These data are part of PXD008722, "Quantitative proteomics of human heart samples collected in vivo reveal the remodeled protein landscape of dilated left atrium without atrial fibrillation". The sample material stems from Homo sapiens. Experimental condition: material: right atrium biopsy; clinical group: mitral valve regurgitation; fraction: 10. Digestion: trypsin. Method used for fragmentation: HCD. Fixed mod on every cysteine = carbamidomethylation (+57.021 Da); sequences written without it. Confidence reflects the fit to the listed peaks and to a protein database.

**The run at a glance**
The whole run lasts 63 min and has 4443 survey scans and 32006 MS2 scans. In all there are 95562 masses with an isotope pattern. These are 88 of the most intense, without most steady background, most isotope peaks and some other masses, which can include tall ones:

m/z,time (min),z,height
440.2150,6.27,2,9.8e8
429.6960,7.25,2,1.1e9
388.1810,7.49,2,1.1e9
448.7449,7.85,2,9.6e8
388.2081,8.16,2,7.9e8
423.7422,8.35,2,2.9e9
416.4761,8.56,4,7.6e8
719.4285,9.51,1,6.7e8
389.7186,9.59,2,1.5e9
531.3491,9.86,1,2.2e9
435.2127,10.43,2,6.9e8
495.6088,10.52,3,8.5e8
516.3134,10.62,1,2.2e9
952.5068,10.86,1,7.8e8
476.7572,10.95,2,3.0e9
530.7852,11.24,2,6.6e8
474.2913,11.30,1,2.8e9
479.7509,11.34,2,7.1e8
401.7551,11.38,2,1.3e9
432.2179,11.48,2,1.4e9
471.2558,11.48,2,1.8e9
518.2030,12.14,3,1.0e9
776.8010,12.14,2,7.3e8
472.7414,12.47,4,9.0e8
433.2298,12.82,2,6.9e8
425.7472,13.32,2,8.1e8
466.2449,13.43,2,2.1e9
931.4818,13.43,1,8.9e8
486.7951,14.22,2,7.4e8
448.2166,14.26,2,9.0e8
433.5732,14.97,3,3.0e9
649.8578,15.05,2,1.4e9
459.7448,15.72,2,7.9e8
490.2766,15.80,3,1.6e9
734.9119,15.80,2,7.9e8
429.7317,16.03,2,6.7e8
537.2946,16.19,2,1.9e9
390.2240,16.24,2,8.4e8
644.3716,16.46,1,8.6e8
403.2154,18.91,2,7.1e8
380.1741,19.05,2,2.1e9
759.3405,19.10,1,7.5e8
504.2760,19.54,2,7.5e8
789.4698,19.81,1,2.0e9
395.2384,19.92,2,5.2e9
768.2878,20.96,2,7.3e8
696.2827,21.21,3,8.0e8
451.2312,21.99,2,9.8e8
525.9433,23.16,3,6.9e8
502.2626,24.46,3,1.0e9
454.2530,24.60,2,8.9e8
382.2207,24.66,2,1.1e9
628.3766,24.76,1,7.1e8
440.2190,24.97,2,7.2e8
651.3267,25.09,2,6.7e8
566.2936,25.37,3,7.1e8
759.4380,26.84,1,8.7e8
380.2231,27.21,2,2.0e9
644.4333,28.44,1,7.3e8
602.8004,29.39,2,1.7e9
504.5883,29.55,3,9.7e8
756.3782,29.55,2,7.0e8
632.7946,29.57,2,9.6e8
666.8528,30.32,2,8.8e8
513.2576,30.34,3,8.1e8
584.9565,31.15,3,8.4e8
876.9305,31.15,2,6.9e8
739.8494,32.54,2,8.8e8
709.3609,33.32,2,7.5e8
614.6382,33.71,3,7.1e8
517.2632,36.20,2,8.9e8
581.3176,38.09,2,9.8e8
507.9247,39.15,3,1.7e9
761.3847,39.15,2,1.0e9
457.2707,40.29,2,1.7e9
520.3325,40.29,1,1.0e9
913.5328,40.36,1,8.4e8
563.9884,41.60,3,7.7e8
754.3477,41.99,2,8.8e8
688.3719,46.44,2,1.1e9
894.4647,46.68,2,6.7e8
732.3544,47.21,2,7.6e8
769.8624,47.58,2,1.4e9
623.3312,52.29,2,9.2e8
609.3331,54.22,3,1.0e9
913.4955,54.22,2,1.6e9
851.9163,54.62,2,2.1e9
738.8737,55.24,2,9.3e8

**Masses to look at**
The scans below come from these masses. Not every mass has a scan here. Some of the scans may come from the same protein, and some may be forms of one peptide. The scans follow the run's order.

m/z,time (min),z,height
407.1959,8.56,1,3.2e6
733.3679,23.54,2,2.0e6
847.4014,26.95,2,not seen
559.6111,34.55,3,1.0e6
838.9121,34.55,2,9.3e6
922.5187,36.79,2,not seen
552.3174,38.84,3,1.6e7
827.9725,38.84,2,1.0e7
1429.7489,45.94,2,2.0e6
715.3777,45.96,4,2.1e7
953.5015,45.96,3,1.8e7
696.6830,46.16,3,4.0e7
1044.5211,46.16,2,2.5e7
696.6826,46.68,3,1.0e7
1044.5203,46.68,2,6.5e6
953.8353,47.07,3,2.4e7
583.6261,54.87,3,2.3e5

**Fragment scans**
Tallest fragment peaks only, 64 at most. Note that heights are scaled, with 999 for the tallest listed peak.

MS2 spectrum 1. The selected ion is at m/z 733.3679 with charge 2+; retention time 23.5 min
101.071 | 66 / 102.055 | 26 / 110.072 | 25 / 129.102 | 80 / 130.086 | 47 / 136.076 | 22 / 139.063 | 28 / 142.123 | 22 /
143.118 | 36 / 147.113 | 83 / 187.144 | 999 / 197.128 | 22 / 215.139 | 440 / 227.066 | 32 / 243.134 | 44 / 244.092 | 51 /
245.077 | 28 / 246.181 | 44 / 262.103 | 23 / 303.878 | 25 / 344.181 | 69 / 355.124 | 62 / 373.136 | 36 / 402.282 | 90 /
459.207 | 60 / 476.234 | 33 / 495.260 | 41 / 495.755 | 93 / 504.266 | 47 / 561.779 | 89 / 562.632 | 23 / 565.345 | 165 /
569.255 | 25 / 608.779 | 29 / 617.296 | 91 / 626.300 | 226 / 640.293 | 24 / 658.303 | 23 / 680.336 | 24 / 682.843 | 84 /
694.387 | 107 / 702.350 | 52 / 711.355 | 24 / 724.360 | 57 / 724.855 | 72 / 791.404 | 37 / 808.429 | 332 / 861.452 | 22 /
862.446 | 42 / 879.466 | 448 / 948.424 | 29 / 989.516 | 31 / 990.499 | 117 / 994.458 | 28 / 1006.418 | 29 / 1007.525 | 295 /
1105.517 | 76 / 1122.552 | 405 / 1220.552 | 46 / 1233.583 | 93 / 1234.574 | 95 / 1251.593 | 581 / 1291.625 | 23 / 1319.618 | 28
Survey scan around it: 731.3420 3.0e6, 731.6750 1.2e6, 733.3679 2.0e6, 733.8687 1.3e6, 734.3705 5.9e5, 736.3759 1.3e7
Suggested sequence: TLEDQANEYRVK 99%
Protein: Myosin-6 (MYH6, P13533)
Annotation:
101.071  immonium Q
102.055  immonium E
129.102  y1-H2O
130.086  y1-NH3
136.076  immonium Y
147.113  y1
187.144  a2
197.128  b2-H2O
215.139  b2
227.066  int ED-H2O
243.134  int LE
244.092  int DQ
245.077  int ED
246.181  y2
344.181  b3
355.124  int EDQ-H2O
373.136  int EDQ
402.282  y3
459.207  b4
495.260  y8-H2O++
495.755  y8-NH3++
504.266  y8++
561.779  y9++
565.345  y4
569.255  b5-H2O
617.296  y10-H2O++
626.300  y10++
640.293  b6-H2O
658.303  b6
682.843  y11++
694.387  y5
724.360  p-H2O++
724.855  p-NH3++
791.404  y6-NH3
808.429  y6
861.452  y7-H2O
862.446  y7-NH3
879.466  y7
989.516  y8-H2O
990.499  y8-NH3
1007.525  y8
1105.517  y9-NH3
1122.552  y9
1220.552  b10
1233.583  y10-H2O
1234.574  y10-NH3
1251.593  y10
1291.625  a11
1319.618  b11

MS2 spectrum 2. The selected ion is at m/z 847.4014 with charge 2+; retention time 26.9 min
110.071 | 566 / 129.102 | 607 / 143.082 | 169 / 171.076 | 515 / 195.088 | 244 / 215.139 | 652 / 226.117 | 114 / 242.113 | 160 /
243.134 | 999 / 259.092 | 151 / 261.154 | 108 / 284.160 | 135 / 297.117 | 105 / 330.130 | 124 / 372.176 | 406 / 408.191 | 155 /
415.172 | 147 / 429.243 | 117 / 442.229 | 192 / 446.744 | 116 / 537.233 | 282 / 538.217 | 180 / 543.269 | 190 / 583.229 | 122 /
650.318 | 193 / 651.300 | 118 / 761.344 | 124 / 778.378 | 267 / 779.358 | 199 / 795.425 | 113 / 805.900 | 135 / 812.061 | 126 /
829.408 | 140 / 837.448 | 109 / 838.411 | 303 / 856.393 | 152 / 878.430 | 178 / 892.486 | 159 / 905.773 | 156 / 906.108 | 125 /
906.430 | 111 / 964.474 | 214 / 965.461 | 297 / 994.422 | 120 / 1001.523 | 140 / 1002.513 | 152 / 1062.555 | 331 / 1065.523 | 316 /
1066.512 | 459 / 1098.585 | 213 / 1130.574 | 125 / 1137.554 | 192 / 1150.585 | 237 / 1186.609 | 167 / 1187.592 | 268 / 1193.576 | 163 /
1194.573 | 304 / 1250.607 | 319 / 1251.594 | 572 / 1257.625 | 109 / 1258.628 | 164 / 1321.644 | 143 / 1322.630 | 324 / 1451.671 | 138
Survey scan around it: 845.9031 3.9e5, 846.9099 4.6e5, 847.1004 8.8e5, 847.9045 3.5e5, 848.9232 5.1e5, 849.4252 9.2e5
Suggested sequence: LEEAGGATSVQ[Deamidated]IEM[Oxidation]NK 90%
Protein: Myosin-6 (MYH6, P13533) (or a close relative)
Annotation:
129.102  y1-H2O
215.139  a2
243.134  b2
261.154  y2
330.130  int EEA
372.176  b3
408.191  y3
537.233  y4
650.318  y5
761.344  y6-H2O
779.358  y6
878.430  y7
965.461  y8
1002.513  y9-CH4SO
1066.512  y9
1130.574  y11-CH4SO
1137.554  y10
1187.592  y12-CH4SO
1194.573  y11
1251.594  y12
1258.628  y13-CH4SO
1322.630  y13
1451.671  y14

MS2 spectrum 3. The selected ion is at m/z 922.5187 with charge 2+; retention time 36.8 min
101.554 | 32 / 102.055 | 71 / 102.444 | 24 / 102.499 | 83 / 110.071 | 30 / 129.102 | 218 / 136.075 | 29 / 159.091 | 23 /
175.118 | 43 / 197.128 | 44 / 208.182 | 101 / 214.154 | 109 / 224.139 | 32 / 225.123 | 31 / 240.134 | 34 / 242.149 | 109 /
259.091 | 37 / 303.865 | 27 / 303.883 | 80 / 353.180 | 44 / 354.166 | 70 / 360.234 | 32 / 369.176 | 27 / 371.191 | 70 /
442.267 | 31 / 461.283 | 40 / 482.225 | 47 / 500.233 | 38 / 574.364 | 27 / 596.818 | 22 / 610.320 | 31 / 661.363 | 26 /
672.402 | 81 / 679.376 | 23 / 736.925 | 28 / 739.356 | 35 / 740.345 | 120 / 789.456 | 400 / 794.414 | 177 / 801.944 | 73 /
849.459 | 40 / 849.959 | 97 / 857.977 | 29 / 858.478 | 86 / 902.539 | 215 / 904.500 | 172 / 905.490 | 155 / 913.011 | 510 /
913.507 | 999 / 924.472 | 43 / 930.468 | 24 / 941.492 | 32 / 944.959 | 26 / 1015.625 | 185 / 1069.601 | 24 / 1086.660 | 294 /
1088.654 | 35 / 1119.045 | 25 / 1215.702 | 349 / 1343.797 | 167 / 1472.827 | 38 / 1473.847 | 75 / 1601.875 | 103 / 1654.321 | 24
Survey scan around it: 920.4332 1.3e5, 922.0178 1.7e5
Suggested sequence: QLEEKEALISQLTRGK selected as M+1 99%
Protein: Myosin-6 (MYH6, P13533)
Annotation:
102.055  immonium E
129.102  y1-H2O
214.154  a2
224.139  b2-H2O
225.123  b2-NH3
242.149  b2
259.091  int EE
353.180  b3-H2O
354.166  b3-NH3
360.234  y3
371.191  b3
442.267  int KEAL
461.283  y4
482.225  b4-H2O
500.233  b4
574.364  y5
610.320  b5-H2O
672.402  y12++
736.925  y13++
739.356  b6-H2O
740.345  b6-NH3
789.456  y7
902.539  y8
913.011  p-H2O++
913.507  p-NH3++
924.472  b8-NH3
941.492  b8
1015.625  y9
1086.660  y10
1215.702  y11
1343.797  y12
1472.827  y13
1601.875  y14

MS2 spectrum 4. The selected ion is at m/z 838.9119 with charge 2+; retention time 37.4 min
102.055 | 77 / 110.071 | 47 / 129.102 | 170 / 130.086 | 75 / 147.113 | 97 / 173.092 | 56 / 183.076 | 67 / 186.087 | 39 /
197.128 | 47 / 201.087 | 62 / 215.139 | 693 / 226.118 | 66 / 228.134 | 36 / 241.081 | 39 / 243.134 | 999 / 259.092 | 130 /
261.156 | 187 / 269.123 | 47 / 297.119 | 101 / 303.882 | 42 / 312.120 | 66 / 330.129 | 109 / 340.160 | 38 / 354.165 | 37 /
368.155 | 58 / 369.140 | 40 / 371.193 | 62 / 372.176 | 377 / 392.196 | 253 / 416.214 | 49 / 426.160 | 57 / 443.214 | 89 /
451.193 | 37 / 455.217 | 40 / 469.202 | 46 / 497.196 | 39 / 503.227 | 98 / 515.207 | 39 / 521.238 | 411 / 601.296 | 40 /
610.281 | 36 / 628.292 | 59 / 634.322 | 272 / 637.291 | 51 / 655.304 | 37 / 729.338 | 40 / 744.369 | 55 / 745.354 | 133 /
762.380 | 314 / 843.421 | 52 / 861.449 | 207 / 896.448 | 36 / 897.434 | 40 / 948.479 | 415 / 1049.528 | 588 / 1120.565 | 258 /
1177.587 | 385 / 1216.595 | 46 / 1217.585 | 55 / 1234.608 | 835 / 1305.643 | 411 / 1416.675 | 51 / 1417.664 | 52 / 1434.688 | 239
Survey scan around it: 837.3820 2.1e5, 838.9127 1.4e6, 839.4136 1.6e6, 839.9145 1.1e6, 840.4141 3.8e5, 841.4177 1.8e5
Compared with scan 2, the neutral mass is about 16.98 Da lighter. Recurring here: scan 2's b2, b3 and y2. Moved by the same mass: that scan's y6 to 762.380, y7 to 861.449, y8 to 948.479, y9 to 1049.528, y10 to 1120.565.
Suggested sequence: LEEAGGATSVQIEMNK 99%
Protein: Myosin-6 (MYH6, P13533) (or a close relative)
Annotation:
102.055  immonium E
129.102  y1-H2O
130.086  y1-NH3
147.113  y1
173.092  int AT
183.076  int EA-H2O
186.087  int AGG
201.087  int EA
215.139  a2
228.134  int VQ
241.081  int EE-H2O
243.134  b2
259.092  int EE
261.156  y2
312.120  int EEA-H2O
330.129  int EEA
354.165  b3-H2O
371.193  int QIE
372.176  b3
392.196  y3
416.214  int TSVQ
443.214  b4
503.227  y4-H2O
521.238  y4
610.281  b7-H2O
628.292  b7
634.322  y5
729.338  b8
744.369  y6-H2O
745.354  y6-NH3
762.380  y6
861.449  y7
897.434  b10-H2O
948.479  y8
1049.528  y9
1120.565  y10
1177.587  y11
1216.595  y12-H2O
1217.585  y12-NH3
1234.608  y12
1305.643  y13
1416.675  b14
1417.664  y14-NH3
1434.688  y14

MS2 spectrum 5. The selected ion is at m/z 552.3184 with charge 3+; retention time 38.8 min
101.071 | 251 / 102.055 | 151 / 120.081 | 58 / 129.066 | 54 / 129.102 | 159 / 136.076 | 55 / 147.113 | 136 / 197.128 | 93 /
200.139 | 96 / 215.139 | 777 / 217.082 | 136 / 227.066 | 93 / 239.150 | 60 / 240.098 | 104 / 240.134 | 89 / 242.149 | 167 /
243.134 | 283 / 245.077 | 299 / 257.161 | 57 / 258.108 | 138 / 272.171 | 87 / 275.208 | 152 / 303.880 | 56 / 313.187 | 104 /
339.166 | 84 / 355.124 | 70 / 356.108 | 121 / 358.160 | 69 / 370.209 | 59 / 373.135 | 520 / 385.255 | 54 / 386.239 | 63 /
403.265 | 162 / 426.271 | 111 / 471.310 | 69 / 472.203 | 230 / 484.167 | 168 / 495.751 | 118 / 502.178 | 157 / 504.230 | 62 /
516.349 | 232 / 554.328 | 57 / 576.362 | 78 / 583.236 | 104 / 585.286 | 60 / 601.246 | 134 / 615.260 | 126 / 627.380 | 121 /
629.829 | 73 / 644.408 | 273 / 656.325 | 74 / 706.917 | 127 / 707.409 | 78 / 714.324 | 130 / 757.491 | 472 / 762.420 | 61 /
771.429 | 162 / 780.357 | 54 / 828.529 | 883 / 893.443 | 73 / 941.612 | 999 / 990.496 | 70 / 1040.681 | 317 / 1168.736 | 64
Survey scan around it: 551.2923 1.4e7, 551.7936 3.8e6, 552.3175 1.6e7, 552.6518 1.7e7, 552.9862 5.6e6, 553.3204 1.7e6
Suggested sequence: IEDEQVLALQLQKK 99%
Protein: Myosin-6 (MYH6, P13533)
Annotation:
101.071  immonium Q
102.055  immonium E
129.102  y1-H2O
147.113  y1
215.139  a2
217.082  int ED-CO
227.066  int ED-H2O
240.098  int EQ-H2O
242.149  int LQ
243.134  b2
245.077  int ED
257.161  int QK
258.108  int EQ
275.208  y2
313.187  int ALQ
355.124  int DEQ-H2O
358.160  b3
370.209  int QLQ
373.135  int DEQ
385.255  y3-H2O
386.239  y3-NH3
403.265  y3
426.271  int LALQ
471.310  y8++
472.203  int DEQV
502.178  int EDEQ
516.349  y4
576.362  y10-NH3++
615.260  b5
627.380  y5-NH3
644.408  y5
714.324  b6
757.491  y6
762.420  y13-H2O++
771.429  y13++
828.529  y7
941.612  y8
1040.681  y9
1168.736  y10

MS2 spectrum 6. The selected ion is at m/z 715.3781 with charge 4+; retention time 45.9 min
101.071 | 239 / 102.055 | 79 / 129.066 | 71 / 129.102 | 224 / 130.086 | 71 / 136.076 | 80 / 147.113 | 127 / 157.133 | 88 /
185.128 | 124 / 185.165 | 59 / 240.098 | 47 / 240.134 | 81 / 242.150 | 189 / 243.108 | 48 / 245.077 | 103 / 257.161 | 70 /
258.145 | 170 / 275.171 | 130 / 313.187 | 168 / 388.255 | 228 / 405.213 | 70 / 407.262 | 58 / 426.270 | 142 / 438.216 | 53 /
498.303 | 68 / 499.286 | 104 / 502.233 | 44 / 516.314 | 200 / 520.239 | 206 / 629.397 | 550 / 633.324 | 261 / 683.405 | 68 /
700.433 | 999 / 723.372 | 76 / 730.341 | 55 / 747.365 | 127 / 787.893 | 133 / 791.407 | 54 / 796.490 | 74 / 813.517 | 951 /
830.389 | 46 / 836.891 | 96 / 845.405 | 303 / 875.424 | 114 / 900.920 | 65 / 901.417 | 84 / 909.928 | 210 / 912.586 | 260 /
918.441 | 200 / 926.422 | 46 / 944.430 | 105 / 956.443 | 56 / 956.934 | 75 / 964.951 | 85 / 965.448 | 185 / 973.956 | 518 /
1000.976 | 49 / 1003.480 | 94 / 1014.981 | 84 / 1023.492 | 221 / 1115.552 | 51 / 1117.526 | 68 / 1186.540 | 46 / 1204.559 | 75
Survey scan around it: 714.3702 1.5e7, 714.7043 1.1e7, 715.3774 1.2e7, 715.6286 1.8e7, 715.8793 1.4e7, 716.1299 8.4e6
Suggested sequence: KEFDINQQNSKIEDEQVLALQLQK 99%
Protein: Myosin-6 (MYH6, P13533)
Annotation:
101.071  immonium Q
102.055  immonium E
129.102  y1-H2O
130.086  y1-NH3
147.113  y1
157.133  int LA-CO
185.128  int LA
240.134  b2-H2O
242.150  int LQ
243.108  int NQ
245.077  int ED
257.161  y2-H2O
258.145  b2
275.171  y2
313.187  int ALQ
388.255  y3
405.213  b3
407.262  y7++
426.270  int LALQ
438.216  b7++
498.303  y4-H2O
499.286  y4-NH3
502.233  b4-H2O
516.314  y4
520.239  b4
629.397  y5
633.324  b5
683.405  y6-NH3
700.433  y6
723.372  b12++
730.341  b6-NH3
747.365  b6
787.893  b13++
796.490  y7-NH3
813.517  y7
836.891  b14-NH3++
845.405  b14++
875.424  b7
900.920  b15-H2O++
901.417  b15-NH3++
909.928  b15++
912.586  y8
964.951  b16-H2O++
965.448  b16-NH3++
973.956  b16++
1003.480  b8
1014.981  b17-NH3++
1023.492  b17++
1115.552  b19++
1117.526  b9
1186.540  b10-H2O
1204.559  b10

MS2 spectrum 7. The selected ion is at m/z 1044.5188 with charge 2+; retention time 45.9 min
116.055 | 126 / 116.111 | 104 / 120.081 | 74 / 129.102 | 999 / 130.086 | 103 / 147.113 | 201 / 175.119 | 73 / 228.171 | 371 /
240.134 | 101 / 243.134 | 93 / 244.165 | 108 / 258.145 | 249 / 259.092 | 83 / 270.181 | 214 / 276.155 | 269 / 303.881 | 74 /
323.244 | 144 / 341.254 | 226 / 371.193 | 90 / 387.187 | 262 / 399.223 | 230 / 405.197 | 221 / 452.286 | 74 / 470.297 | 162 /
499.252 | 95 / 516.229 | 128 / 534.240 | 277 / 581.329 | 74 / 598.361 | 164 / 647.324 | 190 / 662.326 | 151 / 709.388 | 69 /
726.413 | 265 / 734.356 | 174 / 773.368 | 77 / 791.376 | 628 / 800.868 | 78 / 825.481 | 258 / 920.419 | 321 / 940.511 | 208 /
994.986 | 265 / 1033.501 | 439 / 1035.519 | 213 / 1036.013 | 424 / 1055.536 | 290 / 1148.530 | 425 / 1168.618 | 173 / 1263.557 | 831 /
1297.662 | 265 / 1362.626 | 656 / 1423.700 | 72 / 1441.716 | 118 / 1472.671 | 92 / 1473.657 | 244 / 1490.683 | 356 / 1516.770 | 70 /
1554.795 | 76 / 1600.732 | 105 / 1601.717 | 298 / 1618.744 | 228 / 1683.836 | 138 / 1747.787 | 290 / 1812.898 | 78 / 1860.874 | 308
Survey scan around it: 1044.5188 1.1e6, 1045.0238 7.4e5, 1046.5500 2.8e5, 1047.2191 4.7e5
Suggested sequence: VKLEQQVDDLEGSLEQ[Deamidated]EK 99%
Protein: Myosin-6 (MYH6, P13533) (or a close relative)
Annotation:
129.102  y1-H2O
130.086  y1-NH3
147.113  y1
228.171  b2
243.134  int LE
258.145  y2-H2O
259.092  int EQ[Deamidated]
276.155  y2
323.244  b3-H2O
341.254  b3
371.193  int LEQ
387.187  y3-H2O
405.197  y3
452.286  b4-H2O
470.297  b4
499.252  int LEQQ
516.229  y4-H2O
534.240  y4
581.329  b5-NH3
598.361  b5
647.324  y5
709.388  b6-NH3
726.413  b6
734.356  y6
773.368  y7-H2O
791.376  y7
800.868  y14-H2O++
825.481  b7
920.419  y8
940.511  b8
994.986  y17++
1033.501  y9
1035.519  p-H2O++
1036.013  p-NH3++
1055.536  b9
1148.530  y10
1168.618  b10
1263.557  y11
1297.662  b11
1362.626  y12
1423.700  b13-H2O
1441.716  b13
1472.671  y13-H2O
1473.657  y13-NH3
1490.683  y13
1554.795  b14
1600.732  y14-H2O
1601.717  y14-NH3
1618.744  y14
1683.836  b15
1747.787  y15
1812.898  b16
1860.874  y16

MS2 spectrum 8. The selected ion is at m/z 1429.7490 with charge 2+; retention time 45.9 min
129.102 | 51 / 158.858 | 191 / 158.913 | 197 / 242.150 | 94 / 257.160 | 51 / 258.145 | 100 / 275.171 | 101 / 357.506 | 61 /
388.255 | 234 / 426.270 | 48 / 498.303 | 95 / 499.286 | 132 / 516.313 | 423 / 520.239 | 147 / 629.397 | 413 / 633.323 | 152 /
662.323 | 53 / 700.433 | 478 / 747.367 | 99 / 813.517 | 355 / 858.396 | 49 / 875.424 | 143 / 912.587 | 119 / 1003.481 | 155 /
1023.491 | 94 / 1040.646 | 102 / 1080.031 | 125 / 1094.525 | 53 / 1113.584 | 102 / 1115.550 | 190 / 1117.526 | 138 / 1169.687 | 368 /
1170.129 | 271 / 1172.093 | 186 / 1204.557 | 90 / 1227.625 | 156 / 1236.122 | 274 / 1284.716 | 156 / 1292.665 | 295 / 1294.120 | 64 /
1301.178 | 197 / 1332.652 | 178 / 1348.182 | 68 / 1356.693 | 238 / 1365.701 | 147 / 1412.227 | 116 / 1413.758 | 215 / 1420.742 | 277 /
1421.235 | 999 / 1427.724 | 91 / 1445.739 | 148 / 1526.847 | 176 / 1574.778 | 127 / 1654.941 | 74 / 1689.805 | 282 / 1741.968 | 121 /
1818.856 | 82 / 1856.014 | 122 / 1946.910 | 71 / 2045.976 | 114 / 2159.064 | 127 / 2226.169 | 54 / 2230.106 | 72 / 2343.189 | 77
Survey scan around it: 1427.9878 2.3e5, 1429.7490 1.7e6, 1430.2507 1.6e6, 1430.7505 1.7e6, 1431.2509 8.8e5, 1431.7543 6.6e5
Same neutral mass as scan 6, in a different charge state and at about the same time. Recurring here: that scan's b19++, y2, y3, y4, y5, y6, y7 and y8.
Suggested sequence: KEFDINQQNSKIEDEQVLALQLQK 99%
Protein: Myosin-6 (MYH6, P13533)
Annotation:
129.102  y1-H2O
242.150  int LQ
257.160  y2-H2O
258.145  b2
275.171  y2
388.255  y3
426.270  int LALQ
498.303  y4-H2O
499.286  y4-NH3
516.313  y4
520.239  b4
629.397  y5
633.323  b5
700.433  y6
747.367  b6
813.517  y7
858.396  b7-NH3
875.424  b7
912.587  y8
1003.481  b8
1023.491  b17++
1040.646  y9
1080.031  b18++
1113.584  y19++
1115.550  b19++
1117.526  b9
1169.687  y10
1170.129  y20++
1172.093  b20++
1204.557  b10
1236.122  b21++
1284.716  y11
1292.665  b22++
1301.178  y22++
1332.652  b11
1348.182  b23-NH3++
1356.693  b23++
1365.701  y23++
1413.758  y12
1420.742  p-H2O++
1421.235  p-NH3++
1427.724  b12-H2O
1445.739  b12
1526.847  y13
1574.778  b13
1654.941  y14
1689.805  b14
1741.968  y15
1818.856  b15
1856.014  y16
1946.910  b16
2045.976  b17
2159.064  b18
2226.169  y19
2230.106  b19
2343.189  b20

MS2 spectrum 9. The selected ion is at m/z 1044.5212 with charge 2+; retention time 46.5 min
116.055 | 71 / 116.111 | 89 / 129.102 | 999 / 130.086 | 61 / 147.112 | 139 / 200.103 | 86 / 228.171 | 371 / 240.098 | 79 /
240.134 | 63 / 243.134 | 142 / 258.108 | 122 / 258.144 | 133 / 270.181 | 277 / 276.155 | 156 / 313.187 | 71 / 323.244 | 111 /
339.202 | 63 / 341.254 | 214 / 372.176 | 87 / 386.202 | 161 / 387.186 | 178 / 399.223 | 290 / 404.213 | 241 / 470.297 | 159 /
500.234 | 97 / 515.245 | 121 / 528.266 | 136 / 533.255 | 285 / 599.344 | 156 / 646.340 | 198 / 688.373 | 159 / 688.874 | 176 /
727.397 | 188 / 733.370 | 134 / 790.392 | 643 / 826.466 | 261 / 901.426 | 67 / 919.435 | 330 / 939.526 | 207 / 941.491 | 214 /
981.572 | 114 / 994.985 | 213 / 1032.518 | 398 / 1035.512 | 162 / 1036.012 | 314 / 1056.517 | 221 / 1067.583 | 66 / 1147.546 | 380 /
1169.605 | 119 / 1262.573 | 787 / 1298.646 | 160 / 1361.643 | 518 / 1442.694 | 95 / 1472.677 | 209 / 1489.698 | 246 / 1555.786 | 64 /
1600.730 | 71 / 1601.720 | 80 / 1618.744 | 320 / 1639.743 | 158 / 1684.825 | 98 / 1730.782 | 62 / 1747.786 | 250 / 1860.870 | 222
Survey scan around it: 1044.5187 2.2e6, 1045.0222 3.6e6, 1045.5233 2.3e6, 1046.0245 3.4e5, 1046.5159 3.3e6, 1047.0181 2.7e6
The same precursor as scan 7. A modification may sit on another residue here, which would move the fragments between the two sites. The peaks in common include scan 7's b3, b4, y1, y2, y14, y15, y16 and y17++.
Suggested sequence: VKLEQ[Deamidated]QVDDLEGSLEQEK 98%
Protein: Myosin-6 (MYH6, P13533) (or a close relative)
Annotation:
129.102  y1-H2O
130.086  y1-NH3
147.112  y1
228.171  b2
243.134  int LE
258.108  int Q[Deamidated]Q
258.144  y2-H2O
276.155  y2
323.244  b3-H2O
341.254  b3
372.176  int LEQ[Deamidated]
386.202  y3-H2O
387.186  y3-NH3
404.213  y3
470.297  b4
500.234  int LEQ[Deamidated]Q
515.245  y4-H2O
533.255  y4
599.344  b5
646.340  y5
727.397  b6
733.370  y6
790.392  y7
826.466  b7
901.426  y8-H2O
919.435  y8
941.491  b8
994.985  y17++
1032.518  y9
1035.512  p-H2O++
1036.012  p-NH3++
1056.517  b9
1147.546  y10
1169.605  b10
1262.573  y11
1298.646  b11
1361.643  y12
1442.694  b13
1472.677  y13-NH3
1489.698  y13
1555.786  b14
1600.730  y14-H2O
1601.720  y14-NH3
1618.744  y14
1684.825  b15
1747.786  y15
1860.870  y16

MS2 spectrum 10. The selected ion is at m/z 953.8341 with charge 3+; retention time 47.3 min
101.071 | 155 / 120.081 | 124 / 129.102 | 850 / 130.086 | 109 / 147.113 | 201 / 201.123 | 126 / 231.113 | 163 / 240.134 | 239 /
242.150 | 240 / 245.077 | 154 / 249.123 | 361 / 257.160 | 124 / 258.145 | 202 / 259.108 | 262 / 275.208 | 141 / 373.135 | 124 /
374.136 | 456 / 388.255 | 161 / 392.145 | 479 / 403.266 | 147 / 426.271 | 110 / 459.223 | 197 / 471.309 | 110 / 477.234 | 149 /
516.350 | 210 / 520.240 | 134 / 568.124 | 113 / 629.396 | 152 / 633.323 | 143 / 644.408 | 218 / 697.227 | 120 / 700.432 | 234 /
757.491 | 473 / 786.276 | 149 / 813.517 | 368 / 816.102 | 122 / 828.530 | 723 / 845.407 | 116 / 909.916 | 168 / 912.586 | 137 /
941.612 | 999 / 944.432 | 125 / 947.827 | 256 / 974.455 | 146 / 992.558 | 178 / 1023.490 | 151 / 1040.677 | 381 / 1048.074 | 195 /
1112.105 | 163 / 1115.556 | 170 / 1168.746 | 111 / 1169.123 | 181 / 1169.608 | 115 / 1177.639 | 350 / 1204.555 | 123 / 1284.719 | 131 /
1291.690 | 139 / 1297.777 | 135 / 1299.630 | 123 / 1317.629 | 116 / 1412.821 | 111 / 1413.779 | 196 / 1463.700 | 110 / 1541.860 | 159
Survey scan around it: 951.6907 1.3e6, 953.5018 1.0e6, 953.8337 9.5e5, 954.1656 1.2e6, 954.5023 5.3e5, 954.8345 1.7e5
Suggested sequence: EFDINQQNSKIEDEQVLALQLQKK selected as M+1 90%
Protein: Myosin-6 (MYH6, P13533)
Annotation:
101.071  immonium Q
120.081  immonium F
129.102  y1-H2O
130.086  y1-NH3
147.113  y1
242.150  int LQ
245.077  int ED
249.123  a2
257.160  int QK
259.108  b2-H2O
275.208  y2
373.135  int DEQ
374.136  b3-H2O
392.145  b3
403.266  y3
426.271  int LALQ
471.309  y8++
516.350  y4
644.408  y5
757.491  y6
828.530  y7
909.916  b15++
941.612  y8
947.827  p-NH3+++
992.558  y17++
1040.677  y9
1048.074  y18-NH3++
1112.105  y19-NH3++
1168.746  y10
1169.123  y20-NH3++
1177.639  y20++
1204.555  b10
1291.690  y22++
1297.777  y11
1299.630  b11-H2O
1412.821  y12
1541.860  y13

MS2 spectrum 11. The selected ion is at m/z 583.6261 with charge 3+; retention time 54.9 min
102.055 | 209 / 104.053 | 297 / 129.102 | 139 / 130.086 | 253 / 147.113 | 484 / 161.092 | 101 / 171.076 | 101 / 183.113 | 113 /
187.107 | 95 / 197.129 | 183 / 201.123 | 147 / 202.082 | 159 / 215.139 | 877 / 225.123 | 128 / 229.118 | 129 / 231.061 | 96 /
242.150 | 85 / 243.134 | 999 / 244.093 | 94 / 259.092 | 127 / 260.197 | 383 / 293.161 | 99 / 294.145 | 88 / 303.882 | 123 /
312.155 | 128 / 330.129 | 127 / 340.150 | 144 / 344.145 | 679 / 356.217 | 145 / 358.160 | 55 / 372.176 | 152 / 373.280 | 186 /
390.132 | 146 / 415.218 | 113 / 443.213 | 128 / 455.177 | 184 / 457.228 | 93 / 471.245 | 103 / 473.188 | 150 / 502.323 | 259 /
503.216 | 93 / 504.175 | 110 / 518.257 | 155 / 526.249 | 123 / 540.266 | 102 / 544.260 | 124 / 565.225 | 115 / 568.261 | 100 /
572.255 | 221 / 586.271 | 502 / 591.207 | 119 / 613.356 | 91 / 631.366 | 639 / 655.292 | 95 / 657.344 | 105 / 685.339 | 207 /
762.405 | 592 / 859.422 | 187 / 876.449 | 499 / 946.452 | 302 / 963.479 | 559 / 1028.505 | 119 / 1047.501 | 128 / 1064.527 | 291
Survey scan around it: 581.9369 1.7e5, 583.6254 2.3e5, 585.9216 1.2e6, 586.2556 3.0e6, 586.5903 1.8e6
Suggested sequence: LELDDVTSNMEQ[Deamidated]IIK 99%
Protein: Myosin-6 (MYH6, P13533) (or a close relative)
Annotation:
102.055  immonium E
104.053  immonium M
129.102  y1-H2O
130.086  y1-NH3
147.113  y1
183.113  int VT-H2O
201.123  int VT
202.082  int SN
215.139  a2
225.123  b2-H2O
229.118  int LD
231.061  int DD
243.134  b2
259.092  int EQ[Deamidated]
260.197  y2
330.129  int DDV
340.150  int ELD-H2O
344.145  int LDD
356.217  b3
358.160  int ELD
372.176  int EQ[Deamidated]I
373.280  y3
390.132  int MEQ[Deamidated]
443.213  int LDDV
471.245  b4
473.188  int ELDD
502.323  y4
503.216  int MEQ[Deamidated]I
504.175  int NMEQ[Deamidated]
568.261  b5-H2O
586.271  b5
613.356  y5-H2O
631.366  y5
657.344  a6
685.339  b6
762.405  y6
859.422  y7-NH3
876.449  y7
946.452  y8-NH3
963.479  y8
1047.501  y9-NH3
1064.527  y9

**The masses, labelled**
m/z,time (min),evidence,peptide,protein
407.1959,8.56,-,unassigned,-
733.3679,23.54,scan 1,TLEDQANEYRVK,MYH6
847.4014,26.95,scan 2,LEEAGGATSVQ[Deamidated]IEM[Oxidation]NK,MYH6 (or a close relative)
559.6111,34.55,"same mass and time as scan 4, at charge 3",LEEAGGATSVQIEMNK,MYH6 (or a close relative)
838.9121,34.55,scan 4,LEEAGGATSVQIEMNK,MYH6 (or a close relative)
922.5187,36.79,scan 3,QLEEKEALISQLTRGK selected as M+1,MYH6
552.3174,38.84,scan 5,IEDEQVLALQLQKK,MYH6
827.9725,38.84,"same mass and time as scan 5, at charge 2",IEDEQVLALQLQKK,MYH6
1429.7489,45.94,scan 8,KEFDINQQNSKIEDEQVLALQLQK,MYH6
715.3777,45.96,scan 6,KEFDINQQNSKIEDEQVLALQLQK,MYH6
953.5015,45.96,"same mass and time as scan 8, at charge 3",KEFDINQQNSKIEDEQVLALQLQK,MYH6
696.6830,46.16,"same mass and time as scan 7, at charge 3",VKLEQQVDDLEGSLEQ[Deamidated]EK,MYH6 (or a close relative)
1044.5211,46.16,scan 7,VKLEQQVDDLEGSLEQ[Deamidated]EK,MYH6 (or a close relative)
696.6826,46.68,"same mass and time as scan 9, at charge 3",VKLEQ[Deamidated]QVDDLEGSLEQEK,MYH6 (or a close relative)
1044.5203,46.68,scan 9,VKLEQ[Deamidated]QVDDLEGSLEQEK,MYH6 (or a close relative)
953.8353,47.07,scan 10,EFDINQQNSKIEDEQVLALQLQKK selected as M+1,MYH6
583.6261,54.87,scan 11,LELDDVTSNMEQ[Deamidated]IIK,MYH6 (or a close relative)

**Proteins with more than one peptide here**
- Scans 1, 2, 3, 4, 5, 6, 7, 8, 9, 10 and 11: 8 peptides of Myosin-6 (MYH6, P13533). These scans cover residues 1027-1044, 1085-1109, 1152-1167, 1228-1242, 1253-1264 and 1292-1307 of its 1939 residues. 3 of the peptides could also come from a close relative.